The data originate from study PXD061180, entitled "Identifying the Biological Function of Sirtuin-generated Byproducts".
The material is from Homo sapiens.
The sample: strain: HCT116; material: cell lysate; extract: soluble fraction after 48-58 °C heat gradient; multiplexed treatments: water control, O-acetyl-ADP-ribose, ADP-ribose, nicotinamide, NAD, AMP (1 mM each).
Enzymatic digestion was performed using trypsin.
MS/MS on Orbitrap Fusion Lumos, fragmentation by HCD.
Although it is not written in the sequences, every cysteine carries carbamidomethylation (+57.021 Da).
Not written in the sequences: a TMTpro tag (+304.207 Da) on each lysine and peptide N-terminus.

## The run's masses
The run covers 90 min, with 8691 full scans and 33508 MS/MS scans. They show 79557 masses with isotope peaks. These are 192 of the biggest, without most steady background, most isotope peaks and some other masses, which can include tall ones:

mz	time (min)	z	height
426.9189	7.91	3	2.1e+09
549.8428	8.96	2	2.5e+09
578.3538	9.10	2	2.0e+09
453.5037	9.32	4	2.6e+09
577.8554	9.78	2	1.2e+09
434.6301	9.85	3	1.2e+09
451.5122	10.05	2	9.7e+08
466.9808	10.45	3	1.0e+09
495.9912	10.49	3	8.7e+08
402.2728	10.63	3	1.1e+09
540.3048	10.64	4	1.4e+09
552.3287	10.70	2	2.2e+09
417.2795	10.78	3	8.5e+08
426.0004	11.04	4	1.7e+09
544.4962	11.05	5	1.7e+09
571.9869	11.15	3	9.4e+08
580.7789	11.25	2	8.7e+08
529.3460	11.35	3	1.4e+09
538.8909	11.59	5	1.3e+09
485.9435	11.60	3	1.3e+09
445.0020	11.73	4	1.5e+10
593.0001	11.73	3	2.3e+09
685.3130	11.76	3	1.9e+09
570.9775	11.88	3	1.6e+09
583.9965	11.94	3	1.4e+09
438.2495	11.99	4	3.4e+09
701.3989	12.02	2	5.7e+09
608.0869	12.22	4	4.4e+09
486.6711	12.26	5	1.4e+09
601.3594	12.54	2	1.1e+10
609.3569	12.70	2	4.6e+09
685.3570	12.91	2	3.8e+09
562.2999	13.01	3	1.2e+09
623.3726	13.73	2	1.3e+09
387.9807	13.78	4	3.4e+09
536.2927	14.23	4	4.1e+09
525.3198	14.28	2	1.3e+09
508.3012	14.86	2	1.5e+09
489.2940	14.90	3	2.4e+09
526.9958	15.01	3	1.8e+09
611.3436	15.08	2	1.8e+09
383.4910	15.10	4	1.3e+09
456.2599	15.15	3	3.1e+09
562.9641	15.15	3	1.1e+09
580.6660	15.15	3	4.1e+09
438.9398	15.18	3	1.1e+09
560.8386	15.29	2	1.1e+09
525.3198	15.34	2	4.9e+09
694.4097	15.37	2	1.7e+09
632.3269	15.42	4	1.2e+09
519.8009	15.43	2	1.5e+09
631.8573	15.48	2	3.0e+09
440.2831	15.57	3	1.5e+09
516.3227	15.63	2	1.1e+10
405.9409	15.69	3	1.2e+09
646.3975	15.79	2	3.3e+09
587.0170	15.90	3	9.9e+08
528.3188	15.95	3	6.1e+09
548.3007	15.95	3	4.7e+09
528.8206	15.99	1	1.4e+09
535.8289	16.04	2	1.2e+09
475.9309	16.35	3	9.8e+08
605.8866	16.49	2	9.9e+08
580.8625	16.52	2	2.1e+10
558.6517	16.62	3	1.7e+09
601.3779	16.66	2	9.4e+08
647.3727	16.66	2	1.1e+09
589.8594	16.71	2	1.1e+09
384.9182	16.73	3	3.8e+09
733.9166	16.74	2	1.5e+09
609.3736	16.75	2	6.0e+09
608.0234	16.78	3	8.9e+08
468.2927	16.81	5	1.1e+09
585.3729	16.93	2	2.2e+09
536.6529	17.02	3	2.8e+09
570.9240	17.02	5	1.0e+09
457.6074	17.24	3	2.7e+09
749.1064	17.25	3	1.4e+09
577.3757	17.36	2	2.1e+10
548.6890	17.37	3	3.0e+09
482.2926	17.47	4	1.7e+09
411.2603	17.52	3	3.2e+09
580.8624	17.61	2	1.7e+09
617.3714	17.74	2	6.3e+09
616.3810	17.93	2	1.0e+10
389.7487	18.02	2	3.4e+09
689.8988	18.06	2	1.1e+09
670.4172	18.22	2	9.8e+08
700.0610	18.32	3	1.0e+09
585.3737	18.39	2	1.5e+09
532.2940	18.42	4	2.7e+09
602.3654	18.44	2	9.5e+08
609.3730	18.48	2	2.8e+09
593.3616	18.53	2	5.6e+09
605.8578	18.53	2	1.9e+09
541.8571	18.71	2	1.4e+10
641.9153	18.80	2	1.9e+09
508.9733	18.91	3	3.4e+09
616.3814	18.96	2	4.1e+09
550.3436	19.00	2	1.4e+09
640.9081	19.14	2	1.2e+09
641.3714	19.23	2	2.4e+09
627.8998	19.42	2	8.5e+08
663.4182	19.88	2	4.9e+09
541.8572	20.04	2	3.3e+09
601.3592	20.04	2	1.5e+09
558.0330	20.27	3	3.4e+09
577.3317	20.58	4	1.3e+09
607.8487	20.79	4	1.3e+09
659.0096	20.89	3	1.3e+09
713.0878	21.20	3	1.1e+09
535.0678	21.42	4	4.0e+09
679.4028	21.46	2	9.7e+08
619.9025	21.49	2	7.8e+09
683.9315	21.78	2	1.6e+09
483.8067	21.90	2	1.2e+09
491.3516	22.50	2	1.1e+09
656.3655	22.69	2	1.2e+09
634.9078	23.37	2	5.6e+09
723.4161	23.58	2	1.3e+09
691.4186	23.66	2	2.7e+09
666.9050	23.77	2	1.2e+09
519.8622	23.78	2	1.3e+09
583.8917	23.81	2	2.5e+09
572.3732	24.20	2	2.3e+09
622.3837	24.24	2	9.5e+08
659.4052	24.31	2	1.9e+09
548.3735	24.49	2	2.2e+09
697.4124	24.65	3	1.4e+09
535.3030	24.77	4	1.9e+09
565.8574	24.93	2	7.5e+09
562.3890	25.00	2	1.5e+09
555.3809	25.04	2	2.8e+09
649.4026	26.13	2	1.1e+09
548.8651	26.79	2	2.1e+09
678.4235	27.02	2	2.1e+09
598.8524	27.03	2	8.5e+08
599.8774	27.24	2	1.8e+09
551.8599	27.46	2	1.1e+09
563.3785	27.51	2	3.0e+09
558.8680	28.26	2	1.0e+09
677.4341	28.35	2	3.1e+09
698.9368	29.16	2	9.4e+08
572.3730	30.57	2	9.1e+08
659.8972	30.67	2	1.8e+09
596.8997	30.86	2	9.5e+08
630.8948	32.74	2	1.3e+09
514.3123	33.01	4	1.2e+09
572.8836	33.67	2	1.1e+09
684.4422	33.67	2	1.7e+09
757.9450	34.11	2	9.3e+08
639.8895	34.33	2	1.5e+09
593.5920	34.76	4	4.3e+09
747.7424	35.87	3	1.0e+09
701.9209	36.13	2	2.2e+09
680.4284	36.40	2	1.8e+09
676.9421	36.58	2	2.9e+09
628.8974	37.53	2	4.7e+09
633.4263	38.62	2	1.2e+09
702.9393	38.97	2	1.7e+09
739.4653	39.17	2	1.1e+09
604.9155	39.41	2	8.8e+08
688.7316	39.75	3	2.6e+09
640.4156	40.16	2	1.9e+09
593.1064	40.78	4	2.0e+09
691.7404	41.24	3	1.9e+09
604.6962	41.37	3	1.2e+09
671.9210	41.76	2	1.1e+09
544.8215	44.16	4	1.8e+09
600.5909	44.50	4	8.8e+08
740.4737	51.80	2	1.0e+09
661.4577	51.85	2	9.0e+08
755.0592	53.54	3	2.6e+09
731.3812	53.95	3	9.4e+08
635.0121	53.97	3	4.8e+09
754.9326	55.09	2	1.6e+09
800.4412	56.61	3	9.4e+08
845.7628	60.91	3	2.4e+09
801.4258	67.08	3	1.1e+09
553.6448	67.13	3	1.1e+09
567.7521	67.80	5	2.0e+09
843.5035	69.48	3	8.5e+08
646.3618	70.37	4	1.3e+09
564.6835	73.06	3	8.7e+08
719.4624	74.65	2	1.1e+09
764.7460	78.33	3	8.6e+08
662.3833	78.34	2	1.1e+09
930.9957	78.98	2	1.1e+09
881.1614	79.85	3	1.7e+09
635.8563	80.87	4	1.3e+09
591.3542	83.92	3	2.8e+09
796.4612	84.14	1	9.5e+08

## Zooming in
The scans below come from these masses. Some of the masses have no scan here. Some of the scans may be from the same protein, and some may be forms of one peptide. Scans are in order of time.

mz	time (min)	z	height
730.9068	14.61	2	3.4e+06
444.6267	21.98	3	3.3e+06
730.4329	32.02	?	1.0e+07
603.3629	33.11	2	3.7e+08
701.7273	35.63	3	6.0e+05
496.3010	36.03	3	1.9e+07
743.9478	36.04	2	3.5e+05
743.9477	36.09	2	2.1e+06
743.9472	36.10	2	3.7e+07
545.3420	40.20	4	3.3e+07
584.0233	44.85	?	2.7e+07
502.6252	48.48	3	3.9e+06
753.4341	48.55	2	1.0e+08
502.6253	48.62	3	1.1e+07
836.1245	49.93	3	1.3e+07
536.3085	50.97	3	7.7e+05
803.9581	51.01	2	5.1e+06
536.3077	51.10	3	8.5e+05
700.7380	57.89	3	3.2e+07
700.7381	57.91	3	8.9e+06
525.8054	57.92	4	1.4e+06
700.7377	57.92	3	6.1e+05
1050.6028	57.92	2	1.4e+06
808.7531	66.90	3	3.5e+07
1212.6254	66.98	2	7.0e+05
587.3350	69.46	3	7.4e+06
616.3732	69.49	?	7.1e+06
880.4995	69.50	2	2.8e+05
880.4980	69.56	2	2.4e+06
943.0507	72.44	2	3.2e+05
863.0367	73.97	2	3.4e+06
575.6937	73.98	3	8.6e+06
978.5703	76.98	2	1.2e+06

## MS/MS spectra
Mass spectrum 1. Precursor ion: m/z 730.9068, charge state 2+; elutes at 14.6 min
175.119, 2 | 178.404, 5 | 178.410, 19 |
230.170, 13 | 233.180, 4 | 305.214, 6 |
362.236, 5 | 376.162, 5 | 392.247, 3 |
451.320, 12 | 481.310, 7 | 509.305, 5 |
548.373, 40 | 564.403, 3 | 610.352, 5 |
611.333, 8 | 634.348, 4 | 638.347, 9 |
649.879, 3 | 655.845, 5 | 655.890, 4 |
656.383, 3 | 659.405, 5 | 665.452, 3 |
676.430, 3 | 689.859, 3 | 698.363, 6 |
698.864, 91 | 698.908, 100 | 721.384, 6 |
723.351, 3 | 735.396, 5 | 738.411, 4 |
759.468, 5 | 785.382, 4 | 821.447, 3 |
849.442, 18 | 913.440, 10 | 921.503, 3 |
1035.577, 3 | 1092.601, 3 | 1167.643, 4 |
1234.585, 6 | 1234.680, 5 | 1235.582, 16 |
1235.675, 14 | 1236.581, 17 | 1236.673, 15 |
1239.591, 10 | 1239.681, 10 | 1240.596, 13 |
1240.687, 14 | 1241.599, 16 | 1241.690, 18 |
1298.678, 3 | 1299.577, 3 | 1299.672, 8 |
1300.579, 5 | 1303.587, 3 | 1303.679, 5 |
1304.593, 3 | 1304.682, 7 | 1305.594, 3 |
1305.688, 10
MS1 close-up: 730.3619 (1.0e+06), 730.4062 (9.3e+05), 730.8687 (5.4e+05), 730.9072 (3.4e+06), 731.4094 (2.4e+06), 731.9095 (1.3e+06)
Ion assignments:
| m/z | ion |
|---|---|
| 305.21 | cleaved tag |
| 362.24 | b1 |
| 451.32 | y1 |
| 481.31 | a2 |
| 509.31 | b2 |
| 548.37 | y2 |
| 610.35 | a3 |
| 638.35 | b3 |
| 659.41 | y3-NH3 |
| 676.43 | y3 |
| 698.91 | p-CH4SO 2+ |
| 721.38 | b4-CH4SO |
| 759.47 | y4-CH4SO |
| 785.38 | b4 |
| 849.44 | b5-CH4SO |
| 913.44 | b5 |
| 1035.58 | y6-CH4SO |
Possible identities:
1. GFEM(ox)QPK - 99%
Protein: T-complex protein 1 subunit eta (CCT7, Q99832)

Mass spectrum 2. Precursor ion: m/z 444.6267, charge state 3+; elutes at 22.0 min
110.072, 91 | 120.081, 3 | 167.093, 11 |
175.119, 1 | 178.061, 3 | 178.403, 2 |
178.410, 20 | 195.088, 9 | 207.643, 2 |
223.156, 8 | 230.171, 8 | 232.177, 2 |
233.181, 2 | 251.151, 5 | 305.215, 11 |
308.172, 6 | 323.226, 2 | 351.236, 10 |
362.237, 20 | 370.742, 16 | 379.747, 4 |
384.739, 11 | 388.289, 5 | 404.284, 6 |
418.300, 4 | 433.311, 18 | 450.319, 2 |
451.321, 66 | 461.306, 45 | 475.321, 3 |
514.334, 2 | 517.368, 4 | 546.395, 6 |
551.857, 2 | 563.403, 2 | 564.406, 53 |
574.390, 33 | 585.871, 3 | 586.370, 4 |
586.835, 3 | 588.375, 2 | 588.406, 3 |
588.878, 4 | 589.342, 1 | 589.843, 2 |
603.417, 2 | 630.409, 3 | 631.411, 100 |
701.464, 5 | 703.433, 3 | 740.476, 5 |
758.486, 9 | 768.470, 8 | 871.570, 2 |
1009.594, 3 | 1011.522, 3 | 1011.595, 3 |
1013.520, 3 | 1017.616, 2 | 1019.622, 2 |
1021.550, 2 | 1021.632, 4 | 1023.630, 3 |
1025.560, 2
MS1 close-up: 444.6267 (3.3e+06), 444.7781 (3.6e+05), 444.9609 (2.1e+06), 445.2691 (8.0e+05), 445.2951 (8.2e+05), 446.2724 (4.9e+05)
Ion assignments:
| m/z | ion |
|---|---|
| 110.07 | imm. H |
| 167.09 | GH-CO internal |
| 195.09 | GH internal |
| 223.16 | HL-CO internal |
| 251.15 | HL internal |
| 305.22 | cleaved tag |
| 308.17 | LGH internal |
| 351.24 | y3 2+ |
| 362.24 | b1 |
| 379.75 | y4 2+ |
| 384.74 | b5 2+ |
| 433.31 | a2 |
| 451.32 | y1 |
| 461.31 | b2 |
| 546.40 | a3 |
| 564.41 | y2 |
| 574.39 | b3 |
| 603.42 | a4 |
| 631.41 | b4 |
| 701.46 | y3 |
| 740.48 | y4-H2O |
| 758.49 | y4 |
| 768.47 | b5 |
| 871.57 | y5 |
Possible identities:
1. GVLGHLK - 99%
Protein: Centrosomal protein 20 (CEP20, Q96NB1)

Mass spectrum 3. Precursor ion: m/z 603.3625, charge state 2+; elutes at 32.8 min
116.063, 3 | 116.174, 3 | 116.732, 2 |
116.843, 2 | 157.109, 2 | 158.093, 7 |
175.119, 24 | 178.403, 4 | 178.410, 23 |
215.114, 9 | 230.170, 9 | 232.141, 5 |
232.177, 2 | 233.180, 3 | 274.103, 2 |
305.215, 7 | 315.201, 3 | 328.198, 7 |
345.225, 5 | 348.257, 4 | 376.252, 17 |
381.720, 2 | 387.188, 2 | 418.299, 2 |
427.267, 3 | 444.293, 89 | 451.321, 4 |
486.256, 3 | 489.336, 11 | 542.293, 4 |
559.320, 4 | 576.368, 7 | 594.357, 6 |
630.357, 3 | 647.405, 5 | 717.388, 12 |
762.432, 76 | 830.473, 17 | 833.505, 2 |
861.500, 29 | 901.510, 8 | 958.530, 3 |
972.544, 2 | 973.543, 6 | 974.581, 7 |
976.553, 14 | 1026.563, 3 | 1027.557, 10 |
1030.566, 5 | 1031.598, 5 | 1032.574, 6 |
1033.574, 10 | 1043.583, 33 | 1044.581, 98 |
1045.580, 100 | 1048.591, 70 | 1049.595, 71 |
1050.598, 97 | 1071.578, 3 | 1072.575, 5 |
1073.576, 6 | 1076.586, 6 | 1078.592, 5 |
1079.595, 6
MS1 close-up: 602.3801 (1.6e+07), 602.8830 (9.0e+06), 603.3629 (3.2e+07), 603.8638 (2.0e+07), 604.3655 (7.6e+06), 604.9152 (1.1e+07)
Ion assignments:
| m/z | ion |
|---|---|
| 157.11 | y1-H2O |
| 158.09 | y1-NH3 |
| 175.12 | y1 |
| 215.11 | y2-NH3 |
| 232.14 | y2 |
| 274.10 | SAD internal |
| 305.22 | cleaved tag |
| 328.20 | y3-NH3 |
| 345.23 | y3 |
| 348.26 | a1 |
| 376.25 | b1 |
| 387.19 | LSAD internal |
| 427.27 | y4-NH3 |
| 444.29 | y4 |
| 489.34 | b2 |
| 542.29 | y5-NH3 |
| 559.32 | y5 |
| 576.37 | b3 |
| 594.36 | p-H2O 2+ |
| 630.36 | y6 |
| 647.41 | b4 |
| 717.39 | y7 |
| 762.43 | b5 |
| 830.47 | y8 |
| 833.51 | a6 |
| 861.50 | b6 |
| 974.58 | b7 |
| 1031.60 | b8 |
Possible identities:
1. ALSADVLGR - 99%
Protein: T-complex protein 1 subunit eta (CCT7, Q99832)

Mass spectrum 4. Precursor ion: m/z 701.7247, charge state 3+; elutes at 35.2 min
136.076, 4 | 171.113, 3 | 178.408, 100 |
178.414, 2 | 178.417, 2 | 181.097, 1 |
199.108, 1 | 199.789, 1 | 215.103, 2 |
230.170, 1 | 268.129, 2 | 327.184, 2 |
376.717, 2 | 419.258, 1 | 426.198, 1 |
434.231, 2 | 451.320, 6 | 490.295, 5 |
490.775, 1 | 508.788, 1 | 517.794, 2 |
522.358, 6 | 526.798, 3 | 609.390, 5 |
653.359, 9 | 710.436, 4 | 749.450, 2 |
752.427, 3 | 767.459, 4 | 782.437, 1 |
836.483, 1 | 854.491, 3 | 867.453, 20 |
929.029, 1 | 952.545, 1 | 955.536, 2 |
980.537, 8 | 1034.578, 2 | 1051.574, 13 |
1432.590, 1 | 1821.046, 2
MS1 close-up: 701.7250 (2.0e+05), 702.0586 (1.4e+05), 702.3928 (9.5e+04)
Ion assignments:
| m/z | ion |
|---|---|
| 136.08 | imm. Y |
| 171.11 | PT-CO internal |
| 181.10 | PT-H2O internal |
| 199.11 | PT internal |
| 215.10 | VD internal |
| 419.26 | b1 |
| 451.32 | y1 |
| 490.30 | b2 |
| 517.79 | y8-H2O 2+ |
| 522.36 | y2 |
| 526.80 | y8 2+ |
| 609.39 | y3 |
| 653.36 | b3 |
| 710.44 | y4 |
| 749.45 | y5-H2O |
| 752.43 | b4 |
| 767.46 | y5 |
| 836.48 | y6-H2O |
| 854.49 | y6 |
| 867.45 | b5 |
| 952.55 | a6 |
| 955.54 | y7 |
| 980.54 | b6 |
| 1034.58 | y8-H2O |
| 1051.57 | b7 |
Possible identities:
1. NAYVDLAPTSGTSAK - 99%
Protein: Peroxisomal multifunctional enzyme type 2 (HSD17B4, P51659)

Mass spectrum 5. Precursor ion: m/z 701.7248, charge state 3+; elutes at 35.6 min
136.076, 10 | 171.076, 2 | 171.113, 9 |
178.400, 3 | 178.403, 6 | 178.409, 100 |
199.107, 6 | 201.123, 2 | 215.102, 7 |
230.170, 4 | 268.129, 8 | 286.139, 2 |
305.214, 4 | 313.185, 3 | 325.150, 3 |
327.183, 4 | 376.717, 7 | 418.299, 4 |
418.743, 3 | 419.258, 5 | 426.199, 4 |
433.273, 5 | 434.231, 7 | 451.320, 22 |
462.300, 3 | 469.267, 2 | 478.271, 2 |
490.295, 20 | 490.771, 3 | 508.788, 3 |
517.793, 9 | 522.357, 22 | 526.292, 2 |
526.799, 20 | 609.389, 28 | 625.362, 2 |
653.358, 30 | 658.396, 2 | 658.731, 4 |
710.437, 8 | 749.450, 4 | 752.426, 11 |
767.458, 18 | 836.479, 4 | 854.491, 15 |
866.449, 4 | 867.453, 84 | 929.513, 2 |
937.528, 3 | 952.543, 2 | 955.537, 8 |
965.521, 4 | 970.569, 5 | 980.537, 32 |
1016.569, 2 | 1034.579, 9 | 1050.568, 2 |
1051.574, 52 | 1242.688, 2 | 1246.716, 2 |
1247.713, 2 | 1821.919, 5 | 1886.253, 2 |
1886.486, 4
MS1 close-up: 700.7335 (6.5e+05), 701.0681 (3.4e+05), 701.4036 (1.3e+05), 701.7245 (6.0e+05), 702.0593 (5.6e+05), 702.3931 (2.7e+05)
The same precursor as scan 4 and at about the same time. Shared peaks include scan 4's y1, y2, y3, y4, y5, y6, y7 and y8 2+.
Ion assignments:
| m/z | ion |
|---|---|
| 136.08 | imm. Y |
| 171.11 | PT-CO internal |
| 199.11 | PT internal |
| 215.10 | VD internal |
| 268.13 | PTS-H2O internal |
| 286.14 | PTS internal |
| 305.21 | cleaved tag |
| 418.74 | y6-H2O 2+ |
| 419.26 | b1 |
| 451.32 | y1 |
| 462.30 | a2 |
| 469.27 | y7-H2O 2+ |
| 478.27 | y7 2+ |
| 490.30 | b2 |
| 517.79 | y8-H2O 2+ |
| 522.36 | y2 |
| 526.80 | y8 2+ |
| 609.39 | y3 |
| 625.36 | a3 |
| 653.36 | b3 |
| 710.44 | y4 |
| 749.45 | y5-H2O |
| 752.43 | b4 |
| 767.46 | y5 |
| 836.48 | y6-H2O |
| 854.49 | y6 |
| 867.45 | b5 |
| 937.53 | y7-H2O |
| 952.54 | a6 |
| 955.54 | y7 |
| 980.54 | b6 |
| 1034.58 | y8-H2O |
| 1051.57 | b7 |
Possible identities:
1. NAYVDLAPTSGTSAK - 99%
Protein: Peroxisomal multifunctional enzyme type 2 (HSD17B4, P51659)

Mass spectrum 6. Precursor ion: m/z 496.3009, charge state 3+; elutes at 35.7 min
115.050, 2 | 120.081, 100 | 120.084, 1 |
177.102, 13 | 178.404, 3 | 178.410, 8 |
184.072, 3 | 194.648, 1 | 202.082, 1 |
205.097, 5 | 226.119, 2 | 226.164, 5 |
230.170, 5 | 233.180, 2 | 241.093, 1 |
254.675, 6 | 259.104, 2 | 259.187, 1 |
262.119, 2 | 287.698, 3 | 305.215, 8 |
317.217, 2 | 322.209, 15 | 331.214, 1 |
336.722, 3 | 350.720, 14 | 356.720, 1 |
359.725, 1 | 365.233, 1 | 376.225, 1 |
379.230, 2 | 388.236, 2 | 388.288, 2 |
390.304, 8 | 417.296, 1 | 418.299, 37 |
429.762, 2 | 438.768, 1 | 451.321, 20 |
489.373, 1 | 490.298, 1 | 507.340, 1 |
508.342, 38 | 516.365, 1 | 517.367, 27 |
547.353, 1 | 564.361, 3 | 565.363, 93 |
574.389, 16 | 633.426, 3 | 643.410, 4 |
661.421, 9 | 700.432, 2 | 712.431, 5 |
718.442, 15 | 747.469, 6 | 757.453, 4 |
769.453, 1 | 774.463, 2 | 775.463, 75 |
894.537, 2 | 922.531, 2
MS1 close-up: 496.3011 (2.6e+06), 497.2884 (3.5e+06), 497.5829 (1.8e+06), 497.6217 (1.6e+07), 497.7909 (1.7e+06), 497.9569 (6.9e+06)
Ion assignments:
| m/z | ion |
|---|---|
| 115.05 | GG internal |
| 120.08 | imm. F |
| 177.10 | GF-CO internal |
| 184.07 | GSG-H2O internal |
| 202.08 | GSG internal |
| 205.10 | GF internal |
| 226.16 | y1 2+ |
| 254.68 | y2 2+ |
| 259.10 | GSGG internal |
| 262.12 | GGF internal |
| 305.22 | cleaved tag |
| 356.72 | y4 2+ |
| 390.30 | a1 |
| 418.30 | b1 |
| 451.32 | y1 |
| 489.37 | a2 |
| 490.30 | p-H2O 3+ |
| 508.34 | y2 |
| 517.37 | b2 |
| 547.35 | y3-H2O |
| 565.36 | y3 |
| 574.39 | b3 |
| 633.43 | a4 |
| 643.41 | b4-H2O |
| 661.42 | b4 |
| 700.43 | b5-H2O |
| 712.43 | y4 |
| 718.44 | b5 |
| 747.47 | a6 |
| 757.45 | b6-H2O |
| 769.45 | y5 |
| 775.46 | b6 |
| 894.54 | a7 |
| 922.53 | b7 |
Possible identities:
1. LVGSGGFGGK - 99%
Protein: Peroxisomal multifunctional enzyme type 2 (HSD17B4, P51659)

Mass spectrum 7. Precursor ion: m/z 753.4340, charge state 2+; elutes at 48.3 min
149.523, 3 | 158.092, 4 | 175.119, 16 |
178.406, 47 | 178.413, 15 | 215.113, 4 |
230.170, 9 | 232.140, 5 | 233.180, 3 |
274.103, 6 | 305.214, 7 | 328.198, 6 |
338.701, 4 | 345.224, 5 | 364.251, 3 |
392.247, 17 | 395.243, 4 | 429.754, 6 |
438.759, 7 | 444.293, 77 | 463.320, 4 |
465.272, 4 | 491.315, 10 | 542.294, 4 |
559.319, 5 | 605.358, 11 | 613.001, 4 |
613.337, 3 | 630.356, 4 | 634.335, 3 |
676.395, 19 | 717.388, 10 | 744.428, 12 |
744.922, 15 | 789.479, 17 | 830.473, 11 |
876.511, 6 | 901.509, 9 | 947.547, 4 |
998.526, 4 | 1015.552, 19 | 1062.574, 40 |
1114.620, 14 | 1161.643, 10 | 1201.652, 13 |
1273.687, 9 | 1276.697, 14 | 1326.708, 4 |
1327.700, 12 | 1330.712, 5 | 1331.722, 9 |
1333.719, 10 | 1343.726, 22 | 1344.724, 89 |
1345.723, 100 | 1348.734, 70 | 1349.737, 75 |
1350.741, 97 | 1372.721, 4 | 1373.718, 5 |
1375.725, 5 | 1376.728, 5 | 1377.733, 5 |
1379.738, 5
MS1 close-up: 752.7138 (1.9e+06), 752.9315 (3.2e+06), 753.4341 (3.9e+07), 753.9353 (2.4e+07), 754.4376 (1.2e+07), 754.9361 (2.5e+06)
Relative to scan 3, this peptide measures about 300.14 Da heavier. The peaks in common include that scan's y1, y2, y3, y4, y5, y6, y7 and y8. Shifted by that mass: that scan's b1 to 676.40 (b4 here), b2 to 789.48 (b5 here), b3 to 876.51 (b6 here), b4 to 947.55 (b7 here), b5 to 1062.57 (b8 here).
Ion assignments:
| m/z | ion |
|---|---|
| 158.09 | y1-NH3 |
| 175.12 | y1 |
| 215.11 | y2-NH3 |
| 232.14 | y2 |
| 274.10 | SAD internal |
| 305.21 | cleaved tag |
| 328.20 | y3-NH3 |
| 345.22 | y3 |
| 364.25 | a1 |
| 392.25 | b1 |
| 444.29 | y4 |
| 463.32 | a2 |
| 491.32 | b2 |
| 542.29 | y5-NH3 |
| 559.32 | y5 |
| 605.36 | b3 |
| 630.36 | y6 |
| 676.40 | b4 |
| 717.39 | y7 |
| 744.43 | p-H2O 2+ |
| 744.92 | p-NH3 2+ |
| 789.48 | b5 |
| 830.47 | y8 |
| 876.51 | b6 |
| 901.51 | y9 |
| 947.55 | b7 |
| 998.53 | y10-NH3 |
| 1015.55 | y10 |
| 1062.57 | b8 |
| 1114.62 | y11 |
| 1161.64 | b9 |
Possible identities:
1. SVNALSADVLGR - 99%
Protein: T-complex protein 1 subunit eta (CCT7, Q99832)

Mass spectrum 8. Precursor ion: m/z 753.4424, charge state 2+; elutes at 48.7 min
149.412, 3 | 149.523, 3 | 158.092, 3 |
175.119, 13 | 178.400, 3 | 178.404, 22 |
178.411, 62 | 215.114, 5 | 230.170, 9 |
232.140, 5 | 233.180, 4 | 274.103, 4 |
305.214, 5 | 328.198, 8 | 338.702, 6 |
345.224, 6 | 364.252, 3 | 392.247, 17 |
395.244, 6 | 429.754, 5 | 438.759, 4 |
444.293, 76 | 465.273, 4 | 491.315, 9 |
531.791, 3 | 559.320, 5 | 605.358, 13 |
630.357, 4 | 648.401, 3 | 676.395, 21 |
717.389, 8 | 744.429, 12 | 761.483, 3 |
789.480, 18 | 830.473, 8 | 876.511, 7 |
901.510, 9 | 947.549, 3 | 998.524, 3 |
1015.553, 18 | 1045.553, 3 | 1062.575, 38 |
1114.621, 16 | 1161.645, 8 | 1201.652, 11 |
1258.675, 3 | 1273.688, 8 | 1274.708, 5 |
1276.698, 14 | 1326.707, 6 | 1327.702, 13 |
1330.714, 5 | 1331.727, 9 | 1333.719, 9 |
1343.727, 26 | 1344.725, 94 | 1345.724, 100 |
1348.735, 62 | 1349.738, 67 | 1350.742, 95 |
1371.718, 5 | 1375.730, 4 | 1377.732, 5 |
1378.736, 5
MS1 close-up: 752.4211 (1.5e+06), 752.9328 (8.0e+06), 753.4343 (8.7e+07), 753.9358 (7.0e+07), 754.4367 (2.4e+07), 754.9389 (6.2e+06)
The same precursor as scan 7 and at about the same time. Shared peaks include that scan's y4, y5, y6, y7, y8, y9, y10 and y11.
Ion assignments:
| m/z | ion |
|---|---|
| 158.09 | y1-NH3 |
| 175.12 | y1 |
| 215.11 | y2-NH3 |
| 232.14 | y2 |
| 274.10 | SAD internal |
| 305.21 | cleaved tag |
| 328.20 | y3-NH3 |
| 345.22 | y3 |
| 364.25 | a1 |
| 392.25 | b1 |
| 444.29 | y4 |
| 491.32 | b2 |
| 559.32 | y5 |
| 605.36 | b3 |
| 630.36 | y6 |
| 648.40 | a4 |
| 676.40 | b4 |
| 717.39 | y7 |
| 744.43 | p-H2O 2+ |
| 761.48 | a5 |
| 789.48 | b5 |
| 830.47 | y8 |
| 876.51 | b6 |
| 901.51 | y9 |
| 947.55 | b7 |
| 998.52 | y10-NH3 |
| 1015.55 | y10 |
| 1045.55 | b8-NH3 |
| 1062.58 | b8 |
| 1114.62 | y11 |
| 1161.65 | b9 |
Possible identities:
1. SVNALSADVLGR - 90%
Protein: T-complex protein 1 subunit eta (CCT7, Q99832)

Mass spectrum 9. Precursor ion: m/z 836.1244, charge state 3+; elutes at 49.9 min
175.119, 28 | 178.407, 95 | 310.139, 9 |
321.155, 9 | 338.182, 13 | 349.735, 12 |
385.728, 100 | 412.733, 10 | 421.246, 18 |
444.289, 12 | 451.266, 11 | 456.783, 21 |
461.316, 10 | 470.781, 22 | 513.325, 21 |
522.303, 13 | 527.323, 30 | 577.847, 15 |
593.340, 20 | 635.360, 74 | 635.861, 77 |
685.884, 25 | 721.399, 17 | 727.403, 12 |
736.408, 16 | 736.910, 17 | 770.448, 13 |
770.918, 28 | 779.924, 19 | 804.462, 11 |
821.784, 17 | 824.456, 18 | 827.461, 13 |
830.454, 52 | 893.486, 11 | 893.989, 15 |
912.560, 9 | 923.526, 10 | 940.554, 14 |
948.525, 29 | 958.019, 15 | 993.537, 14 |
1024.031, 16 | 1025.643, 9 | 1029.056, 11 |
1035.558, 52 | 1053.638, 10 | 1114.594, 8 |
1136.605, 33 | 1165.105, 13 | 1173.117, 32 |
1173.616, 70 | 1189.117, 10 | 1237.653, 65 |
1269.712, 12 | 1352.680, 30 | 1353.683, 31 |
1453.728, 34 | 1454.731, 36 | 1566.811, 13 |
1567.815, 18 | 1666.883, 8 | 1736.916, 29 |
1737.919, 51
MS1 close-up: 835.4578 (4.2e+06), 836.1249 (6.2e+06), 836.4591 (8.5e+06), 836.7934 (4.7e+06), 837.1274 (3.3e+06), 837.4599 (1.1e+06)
Ion assignments:
| m/z | ion |
|---|---|
| 175.12 | y1 |
| 310.14 | PPD internal |
| 321.16 | y2-NH3 |
| 338.18 | y2 |
| 385.73 | b4 2+ |
| 412.73 | b5-NH3 2+ |
| 421.25 | b5 2+ |
| 451.27 | y3 |
| 461.32 | b1 |
| 470.78 | b6 2+ |
| 522.30 | y4 |
| 527.32 | b7 2+ |
| 577.85 | b8 2+ |
| 593.34 | y5 |
| 635.36 | b9 2+ |
| 635.86 | b9 2+ M+1 |
| 685.88 | b10 2+ |
| 721.40 | y6 |
| 727.40 | b11-H2O 2+ |
| 736.41 | b11 2+ |
| 736.91 | b11 2+ M+1 |
| 770.45 | b4 |
| 770.92 | b12-H2O 2+ |
| 779.92 | b12 2+ |
| 824.46 | b5-NH3 |
| 827.46 | b13-H2O 2+ |
| 830.45 | p-NH3 3+ |
| 893.49 | b14 2+ |
| 893.99 | b14 2+ M+1 |
| 912.56 | a6 |
| 923.53 | b6-NH3 |
| 940.55 | b6 |
| 948.53 | y8 |
| 1025.64 | a7 |
| 1035.56 | y9 |
| 1053.64 | b7 |
| 1136.61 | y10 |
| 1237.65 | y11 |
| 1269.71 | b9 |
| 1352.68 | y12 |
| 1353.68 | y12 M+1 |
| 1453.73 | y13 |
| 1454.73 | y13 M+1 |
| 1566.81 | y14 |
| 1567.82 | y14 M+1 |
| 1736.92 | y16 |
| 1737.92 | y16 M+1 |
Possible identities:
1. RPPDAVLTDTTSLNQAALYR - 99%
Protein: Peroxisomal multifunctional enzyme type 2 (HSD17B4, P51659)

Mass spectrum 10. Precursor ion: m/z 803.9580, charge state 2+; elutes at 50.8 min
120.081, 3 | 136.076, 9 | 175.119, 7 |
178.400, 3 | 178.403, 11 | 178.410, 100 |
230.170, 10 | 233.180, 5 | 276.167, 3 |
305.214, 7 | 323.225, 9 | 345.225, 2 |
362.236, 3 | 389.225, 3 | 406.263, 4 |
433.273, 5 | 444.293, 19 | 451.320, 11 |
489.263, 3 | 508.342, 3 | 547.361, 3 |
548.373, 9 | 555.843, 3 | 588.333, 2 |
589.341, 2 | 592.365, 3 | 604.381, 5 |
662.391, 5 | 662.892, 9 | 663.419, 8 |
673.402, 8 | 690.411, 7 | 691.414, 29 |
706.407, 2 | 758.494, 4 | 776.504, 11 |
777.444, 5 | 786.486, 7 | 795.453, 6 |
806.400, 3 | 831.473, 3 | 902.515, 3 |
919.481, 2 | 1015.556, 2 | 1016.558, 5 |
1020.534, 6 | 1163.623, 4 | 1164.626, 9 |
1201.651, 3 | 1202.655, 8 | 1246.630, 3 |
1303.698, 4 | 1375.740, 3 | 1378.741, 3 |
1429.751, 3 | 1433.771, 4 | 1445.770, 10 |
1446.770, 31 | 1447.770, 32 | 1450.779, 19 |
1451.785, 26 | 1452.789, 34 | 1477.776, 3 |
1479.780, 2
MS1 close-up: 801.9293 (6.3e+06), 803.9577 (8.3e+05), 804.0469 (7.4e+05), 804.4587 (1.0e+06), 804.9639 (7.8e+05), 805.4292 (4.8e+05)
Relative to scan 8, this peptide measures about 101.03 Da heavier. Recurring here: that scan's y1, y3, y4 and y10. Shifted by that mass: that scan's b4 to 777.44 (b5 here), b8 to 1163.62 (b9 here).
Ion assignments:
| m/z | ion |
|---|---|
| 175.12 | y1 |
| 305.21 | cleaved tag |
| 345.23 | y3 |
| 406.26 | b1 |
| 444.29 | y4 |
| 592.37 | b3 |
| 706.41 | b4 |
| 777.44 | b5 |
| 795.45 | p-NH3 2+ |
| 1015.56 | y10 |
| 1163.62 | b9 |
| 1201.65 | y12 |
Possible identities:
1. TSVNALSADVLGR - 90%
Protein: T-complex protein 1 subunit eta (CCT7, Q99832)

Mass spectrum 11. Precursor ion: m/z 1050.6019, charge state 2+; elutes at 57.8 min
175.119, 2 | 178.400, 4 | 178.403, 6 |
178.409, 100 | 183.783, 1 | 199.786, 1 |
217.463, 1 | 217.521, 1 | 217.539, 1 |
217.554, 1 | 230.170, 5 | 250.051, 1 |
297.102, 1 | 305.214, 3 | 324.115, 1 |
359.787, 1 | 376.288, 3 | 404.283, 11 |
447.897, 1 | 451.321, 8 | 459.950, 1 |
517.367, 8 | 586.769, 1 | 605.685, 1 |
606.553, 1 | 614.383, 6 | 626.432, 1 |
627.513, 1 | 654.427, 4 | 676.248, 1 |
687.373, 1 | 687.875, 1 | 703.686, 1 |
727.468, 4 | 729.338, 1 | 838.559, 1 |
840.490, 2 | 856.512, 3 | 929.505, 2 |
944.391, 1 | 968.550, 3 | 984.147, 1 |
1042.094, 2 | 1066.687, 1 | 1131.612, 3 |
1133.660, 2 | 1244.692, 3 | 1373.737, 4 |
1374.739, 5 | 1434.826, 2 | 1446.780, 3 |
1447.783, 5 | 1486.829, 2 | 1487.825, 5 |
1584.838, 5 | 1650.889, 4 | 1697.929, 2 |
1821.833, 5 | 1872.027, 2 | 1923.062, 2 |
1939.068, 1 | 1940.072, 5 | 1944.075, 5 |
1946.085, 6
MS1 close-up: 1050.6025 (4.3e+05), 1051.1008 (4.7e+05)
Ion assignments:
| m/z | ion |
|---|---|
| 305.21 | cleaved tag |
| 376.29 | a1 |
| 404.28 | b1 |
| 451.32 | y1 |
| 517.37 | b2 |
| 614.38 | y2 |
| 626.43 | a3 |
| 654.43 | b3 |
| 687.37 | b9 2+ |
| 687.88 | b9 2+ M+1 |
| 727.47 | y3 |
| 840.49 | b5 |
| 856.51 | y4 |
| 968.55 | b6 |
| 1042.09 | p-NH3 2+ |
| 1131.61 | b7 |
| 1244.69 | b8 |
| 1373.74 | b9 |
| 1374.74 | b9 M+1 |
| 1446.78 | y9 |
| 1447.78 | y9 M+1 |
| 1486.83 | b10 |
Possible identities:
1. VLHGEQYLELYK - 99%
Protein: Peroxisomal multifunctional enzyme type 2 (HSD17B4, P51659)

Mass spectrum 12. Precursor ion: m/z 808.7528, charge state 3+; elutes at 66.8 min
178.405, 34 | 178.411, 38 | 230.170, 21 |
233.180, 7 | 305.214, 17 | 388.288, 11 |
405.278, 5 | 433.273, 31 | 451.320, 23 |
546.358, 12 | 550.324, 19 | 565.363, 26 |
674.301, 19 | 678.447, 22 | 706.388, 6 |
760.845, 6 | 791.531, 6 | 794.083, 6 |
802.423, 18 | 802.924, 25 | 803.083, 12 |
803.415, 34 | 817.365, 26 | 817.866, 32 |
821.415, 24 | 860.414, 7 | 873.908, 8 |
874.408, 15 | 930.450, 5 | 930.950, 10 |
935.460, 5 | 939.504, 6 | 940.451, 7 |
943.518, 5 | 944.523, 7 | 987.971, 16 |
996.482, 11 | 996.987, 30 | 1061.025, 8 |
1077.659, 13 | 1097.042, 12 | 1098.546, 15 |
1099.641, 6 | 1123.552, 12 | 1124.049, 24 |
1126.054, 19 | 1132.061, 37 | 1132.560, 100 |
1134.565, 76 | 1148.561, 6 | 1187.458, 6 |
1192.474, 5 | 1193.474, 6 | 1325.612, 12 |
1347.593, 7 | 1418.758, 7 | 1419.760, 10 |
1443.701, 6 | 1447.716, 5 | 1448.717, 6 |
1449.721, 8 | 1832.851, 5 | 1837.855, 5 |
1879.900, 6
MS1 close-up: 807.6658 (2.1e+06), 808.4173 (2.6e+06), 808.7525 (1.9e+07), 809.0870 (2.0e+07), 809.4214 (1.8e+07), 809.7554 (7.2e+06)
Ion assignments:
| m/z | ion |
|---|---|
| 305.21 | cleaved tag |
| 405.28 | a1 |
| 433.27 | b1 |
| 451.32 | y1 |
| 546.36 | b2 |
| 565.36 | y2 |
| 678.45 | y3 |
| 706.39 | b3 |
| 791.53 | y4 |
| 802.42 | y12 2+ |
| 802.92 | y12 2+ M+1 |
| 803.08 | p-NH3 3+ |
| 803.42 | p-NH3 3+ M+1 |
| 821.42 | b4 |
| 930.95 | y14-H2O 2+ |
| 935.46 | b5 |
| 1077.66 | y7 |
| 1347.59 | b9 |
| 1418.76 | y10 |
| 1419.76 | y10 M+1 |
Possible identities:
1. QLCDNAGFDATNILNK plus a sodium ion in place of a proton (+21.982 Da), site not determined - 90%
Protein: T-complex protein 1 subunit eta (CCT7, Q99832)

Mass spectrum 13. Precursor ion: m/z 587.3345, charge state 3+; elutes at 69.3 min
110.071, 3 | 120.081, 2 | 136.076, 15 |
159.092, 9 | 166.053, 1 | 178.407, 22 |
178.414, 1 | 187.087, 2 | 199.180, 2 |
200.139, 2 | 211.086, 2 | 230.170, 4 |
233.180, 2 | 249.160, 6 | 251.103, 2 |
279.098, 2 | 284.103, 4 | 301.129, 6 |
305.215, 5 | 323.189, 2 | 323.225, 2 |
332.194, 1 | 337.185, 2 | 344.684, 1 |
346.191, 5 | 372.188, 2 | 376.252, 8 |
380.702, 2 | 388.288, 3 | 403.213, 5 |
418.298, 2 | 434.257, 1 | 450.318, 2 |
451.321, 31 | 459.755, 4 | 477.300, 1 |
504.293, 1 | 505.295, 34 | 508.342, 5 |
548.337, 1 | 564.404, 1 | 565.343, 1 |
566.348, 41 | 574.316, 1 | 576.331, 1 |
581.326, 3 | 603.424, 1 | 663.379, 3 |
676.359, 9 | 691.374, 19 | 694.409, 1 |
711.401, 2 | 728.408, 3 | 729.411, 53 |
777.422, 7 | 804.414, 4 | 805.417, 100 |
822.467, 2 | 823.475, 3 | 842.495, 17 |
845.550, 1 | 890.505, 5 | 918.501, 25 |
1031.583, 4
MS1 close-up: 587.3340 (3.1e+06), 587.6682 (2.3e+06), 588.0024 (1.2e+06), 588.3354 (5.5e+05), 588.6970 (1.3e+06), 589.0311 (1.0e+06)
Ion assignments:
| m/z | ion |
|---|---|
| 136.08 | imm. Y |
| 159.09 | imm. W |
| 251.10 | YD-CO internal |
| 279.10 | YD internal |
| 301.13 | WN internal |
| 305.22 | cleaved tag |
| 376.25 | b1 |
| 451.32 | y1 |
| 477.30 | a2 |
| 505.30 | b2 |
| 548.34 | y2-H2O |
| 566.35 | y2 |
| 581.33 | p-H2O 3+ |
| 663.38 | a3 |
| 691.37 | b3 |
| 711.40 | y3-H2O |
| 729.41 | y3 |
| 777.42 | a4 |
| 805.42 | b4 |
| 842.50 | y4 |
| 890.51 | a5 |
| 918.50 | b5 |
| 1031.58 | b6 |
Possible identities:
1. AEWNILYDK - 99%
Protein: T-complex protein 1 subunit eta (CCT7, Q99832)

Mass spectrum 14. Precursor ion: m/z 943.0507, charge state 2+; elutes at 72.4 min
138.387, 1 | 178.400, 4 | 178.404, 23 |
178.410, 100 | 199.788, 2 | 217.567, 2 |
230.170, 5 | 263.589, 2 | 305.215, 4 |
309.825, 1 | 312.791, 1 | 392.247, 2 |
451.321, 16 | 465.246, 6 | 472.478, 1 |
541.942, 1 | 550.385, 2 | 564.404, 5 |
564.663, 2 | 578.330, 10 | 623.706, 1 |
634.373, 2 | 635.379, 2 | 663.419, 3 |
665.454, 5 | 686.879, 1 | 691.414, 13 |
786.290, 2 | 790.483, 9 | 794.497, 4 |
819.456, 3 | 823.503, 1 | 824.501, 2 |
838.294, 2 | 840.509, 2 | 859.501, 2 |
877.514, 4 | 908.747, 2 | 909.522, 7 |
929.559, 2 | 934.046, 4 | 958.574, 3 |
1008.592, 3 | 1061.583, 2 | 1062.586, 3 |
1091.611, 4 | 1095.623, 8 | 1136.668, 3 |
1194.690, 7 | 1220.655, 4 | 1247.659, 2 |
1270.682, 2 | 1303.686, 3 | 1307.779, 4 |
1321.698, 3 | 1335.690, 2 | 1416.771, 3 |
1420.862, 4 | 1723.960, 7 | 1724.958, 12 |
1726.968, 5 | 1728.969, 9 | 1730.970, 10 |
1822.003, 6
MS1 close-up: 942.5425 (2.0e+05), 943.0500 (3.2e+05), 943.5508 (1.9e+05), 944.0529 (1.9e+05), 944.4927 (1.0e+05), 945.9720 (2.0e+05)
Ion assignments:
| m/z | ion |
|---|---|
| 305.22 | cleaved tag |
| 451.32 | y1 |
| 465.25 | b1 |
| 564.40 | y2 |
| 578.33 | b2 |
| 663.42 | a3 |
| 665.45 | y3 |
| 691.41 | b3 |
| 790.48 | b4 |
| 794.50 | y4 |
| 859.50 | b5-H2O |
| 877.51 | b5 |
| 909.52 | y5 |
| 934.05 | p-H2O 2+ |
| 958.57 | b6-H2O |
| 1008.59 | y6 |
| 1091.61 | b7 |
| 1095.62 | y7 |
| 1194.69 | y8 |
| 1220.66 | b8 |
| 1303.69 | b9-H2O |
| 1307.78 | y9 |
| 1321.70 | b9 |
| 1416.77 | b10-H2O |
| 1420.86 | y10 |
Possible identities:
1. CLIVSVDETIK - 99%
Protein: T-complex protein 1 subunit eta (CCT7, Q99832)

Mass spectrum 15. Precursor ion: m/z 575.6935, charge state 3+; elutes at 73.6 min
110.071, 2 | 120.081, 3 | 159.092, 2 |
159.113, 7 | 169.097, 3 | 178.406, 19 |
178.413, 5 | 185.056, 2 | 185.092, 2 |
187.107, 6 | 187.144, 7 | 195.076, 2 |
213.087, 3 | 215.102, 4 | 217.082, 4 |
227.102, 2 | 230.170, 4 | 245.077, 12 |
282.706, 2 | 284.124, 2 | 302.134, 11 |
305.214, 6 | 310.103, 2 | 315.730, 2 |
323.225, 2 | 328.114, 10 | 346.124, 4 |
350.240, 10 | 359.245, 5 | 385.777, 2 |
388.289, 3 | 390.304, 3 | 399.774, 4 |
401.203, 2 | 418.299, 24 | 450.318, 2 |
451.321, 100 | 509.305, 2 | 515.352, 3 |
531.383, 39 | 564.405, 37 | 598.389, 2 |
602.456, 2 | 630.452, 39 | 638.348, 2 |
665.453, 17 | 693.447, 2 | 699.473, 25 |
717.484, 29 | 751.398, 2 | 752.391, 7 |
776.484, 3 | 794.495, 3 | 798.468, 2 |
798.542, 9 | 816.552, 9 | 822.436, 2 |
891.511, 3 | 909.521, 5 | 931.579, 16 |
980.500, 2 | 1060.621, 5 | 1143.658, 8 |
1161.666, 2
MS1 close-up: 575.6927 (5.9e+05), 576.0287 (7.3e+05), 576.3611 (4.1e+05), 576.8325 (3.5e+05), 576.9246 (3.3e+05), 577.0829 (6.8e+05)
Against scan 14, the neutral mass is about 160.03 Da lighter. The peaks in common include that scan's y1, y2, y3, y4 and y5. Moved by the same mass: scan 14's b2 to 418.30 (b1 here), b3 to 531.38 (b2 here), b4 to 630.45 (b3 here), b5 to 717.48 (b4 here), b7 to 931.58 (b6 here).
Ion assignments:
| m/z | ion |
|---|---|
| 159.11 | VS-CO internal |
| 169.10 | VS-H2O internal |
| 187.11 | VS internal |
| 215.10 | VD internal |
| 217.08 | DE-CO internal |
| 245.08 | DE internal |
| 282.71 | y2 2+ |
| 284.12 | SVD-H2O internal |
| 302.13 | SVD internal |
| 305.21 | cleaved tag |
| 328.11 | DET-H2O internal |
| 346.12 | DET internal |
| 390.30 | a1 |
| 401.20 | VSVD internal |
| 418.30 | b1 |
| 451.32 | y1 |
| 531.38 | b2 |
| 564.41 | y2 |
| 602.46 | a3 |
| 630.45 | b3 |
| 665.45 | y3 |
| 699.47 | b4-H2O |
| 717.48 | b4 |
| 776.48 | y4-H2O |
| 794.50 | y4 |
| 798.54 | b5-H2O |
| 816.55 | b5 |
| 891.51 | y5-H2O |
| 909.52 | y5 |
| 931.58 | b6 |
| 1060.62 | b7 |
| 1143.66 | b8-H2O |
| 1161.67 | b8 |
Possible identities:
1. LIVSVDETIK - 99%
Protein: T-complex protein 1 subunit eta (CCT7, Q99832)

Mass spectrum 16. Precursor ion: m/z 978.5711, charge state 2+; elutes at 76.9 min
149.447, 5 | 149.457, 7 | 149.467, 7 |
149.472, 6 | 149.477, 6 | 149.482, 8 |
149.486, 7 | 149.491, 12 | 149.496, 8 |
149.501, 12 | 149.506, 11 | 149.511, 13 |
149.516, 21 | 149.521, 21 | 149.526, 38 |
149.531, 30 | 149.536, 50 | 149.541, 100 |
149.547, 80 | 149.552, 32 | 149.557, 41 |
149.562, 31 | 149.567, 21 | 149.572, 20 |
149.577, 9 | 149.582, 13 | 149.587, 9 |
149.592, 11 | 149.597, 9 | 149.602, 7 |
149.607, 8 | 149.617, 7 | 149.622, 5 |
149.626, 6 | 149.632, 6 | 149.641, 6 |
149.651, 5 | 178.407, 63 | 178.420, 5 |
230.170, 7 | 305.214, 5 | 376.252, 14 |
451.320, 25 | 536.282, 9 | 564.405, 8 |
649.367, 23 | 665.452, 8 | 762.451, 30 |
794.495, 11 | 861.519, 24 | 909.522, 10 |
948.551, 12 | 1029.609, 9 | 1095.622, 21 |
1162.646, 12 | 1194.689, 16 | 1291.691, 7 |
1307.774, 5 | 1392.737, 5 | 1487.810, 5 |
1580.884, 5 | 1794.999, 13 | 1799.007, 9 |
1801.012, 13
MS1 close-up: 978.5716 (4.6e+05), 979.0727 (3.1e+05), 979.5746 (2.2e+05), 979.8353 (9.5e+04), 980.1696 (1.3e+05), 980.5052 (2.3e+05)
Relative to scan 14, the neutral mass is about 71.04 Da heavier. The peaks in common include scan 14's y1, y2, y3, y4, y5, y7, y8 and y9. Shifted by that mass: that scan's b1 to 536.28 (b2 here), b2 to 649.37 (b3 here), b3 to 762.45 (b4 here), b4 to 861.52 (b5 here), b5 to 948.55 (b6 here).
Ion assignments:
| m/z | ion |
|---|---|
| 305.21 | cleaved tag |
| 376.25 | b1 |
| 451.32 | y1 |
| 536.28 | b2 |
| 564.41 | y2 |
| 649.37 | b3 |
| 665.45 | y3 |
| 762.45 | b4 |
| 794.50 | y4 |
| 861.52 | b5 |
| 909.52 | y5 |
| 948.55 | b6 |
| 1029.61 | b7-H2O |
| 1095.62 | y7 |
| 1162.65 | b8 |
| 1194.69 | y8 |
| 1291.69 | b9 |
| 1307.77 | y9 |
| 1392.74 | b10 |
| 1487.81 | b11-H2O |
| 1580.88 | y11 |
Possible identities:
1. ACLIVSVDETIK - 99%
Protein: T-complex protein 1 subunit eta (CCT7, Q99832)

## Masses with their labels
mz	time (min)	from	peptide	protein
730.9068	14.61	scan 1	GFEM(ox)QPK	CCT7
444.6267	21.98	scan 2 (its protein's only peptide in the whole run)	GVLGHLK	CEP20 (rests on one peptide)
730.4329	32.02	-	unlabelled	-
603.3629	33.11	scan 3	ALSADVLGR	CCT7
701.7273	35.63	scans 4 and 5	NAYVDLAPTSGTSAK	HSD17B4
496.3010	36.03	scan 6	LVGSGGFGGK	HSD17B4
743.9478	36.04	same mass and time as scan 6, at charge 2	LVGSGGFGGK	HSD17B4
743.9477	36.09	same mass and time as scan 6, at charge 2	LVGSGGFGGK	HSD17B4
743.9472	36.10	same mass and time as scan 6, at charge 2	LVGSGGFGGK	HSD17B4
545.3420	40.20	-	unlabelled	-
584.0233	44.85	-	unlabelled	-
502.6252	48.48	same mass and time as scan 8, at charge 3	SVNALSADVLGR	CCT7
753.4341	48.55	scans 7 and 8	SVNALSADVLGR	CCT7
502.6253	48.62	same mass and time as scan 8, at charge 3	SVNALSADVLGR	CCT7
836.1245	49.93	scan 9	RPPDAVLTDTTSLNQAALYR	HSD17B4
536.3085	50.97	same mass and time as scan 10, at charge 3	TSVNALSADVLGR	CCT7
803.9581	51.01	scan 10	TSVNALSADVLGR	CCT7
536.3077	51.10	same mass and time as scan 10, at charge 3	TSVNALSADVLGR	CCT7
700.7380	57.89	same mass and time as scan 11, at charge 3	VLHGEQYLELYK	HSD17B4
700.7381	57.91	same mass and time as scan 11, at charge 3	VLHGEQYLELYK	HSD17B4
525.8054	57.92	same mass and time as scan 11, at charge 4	VLHGEQYLELYK	HSD17B4
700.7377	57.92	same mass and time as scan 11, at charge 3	VLHGEQYLELYK	HSD17B4
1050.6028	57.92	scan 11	VLHGEQYLELYK	HSD17B4
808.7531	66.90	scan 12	QLCDNAGFDATNILNK and a sodium ion in place of a proton (+21.982 Da), position not fixed by the fragments	CCT7
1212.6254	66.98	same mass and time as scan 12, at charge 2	QLCDNAGFDATNILNK + a sodium ion in place of a proton (+21.982 Da) (site open)	CCT7
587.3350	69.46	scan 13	AEWNILYDK	CCT7
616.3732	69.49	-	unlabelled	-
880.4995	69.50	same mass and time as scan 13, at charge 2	AEWNILYDK	CCT7
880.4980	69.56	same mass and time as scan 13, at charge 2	AEWNILYDK	CCT7
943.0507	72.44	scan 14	CLIVSVDETIK	CCT7
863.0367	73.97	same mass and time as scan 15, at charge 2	LIVSVDETIK	CCT7
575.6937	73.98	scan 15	LIVSVDETIK	CCT7
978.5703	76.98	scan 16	ACLIVSVDETIK	CCT7

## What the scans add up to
- Scans 1, 3, 7, 8, 10, 12, 13, 14, 15 and 16: 9 peptides of T-complex protein 1 subunit eta (CCT7, Q99832). These scans cover residues 224-230, 269-277, 332-344, 448-463 and 510-521 of its 543 residues.
- Scans 4, 5, 6, 9 and 11: 4 peptides of Peroxisomal multifunctional enzyme type 2 (HSD17B4, P51659). These scans cover residues 404-415, 463-472, 487-506 and 600-614 of its 736 residues.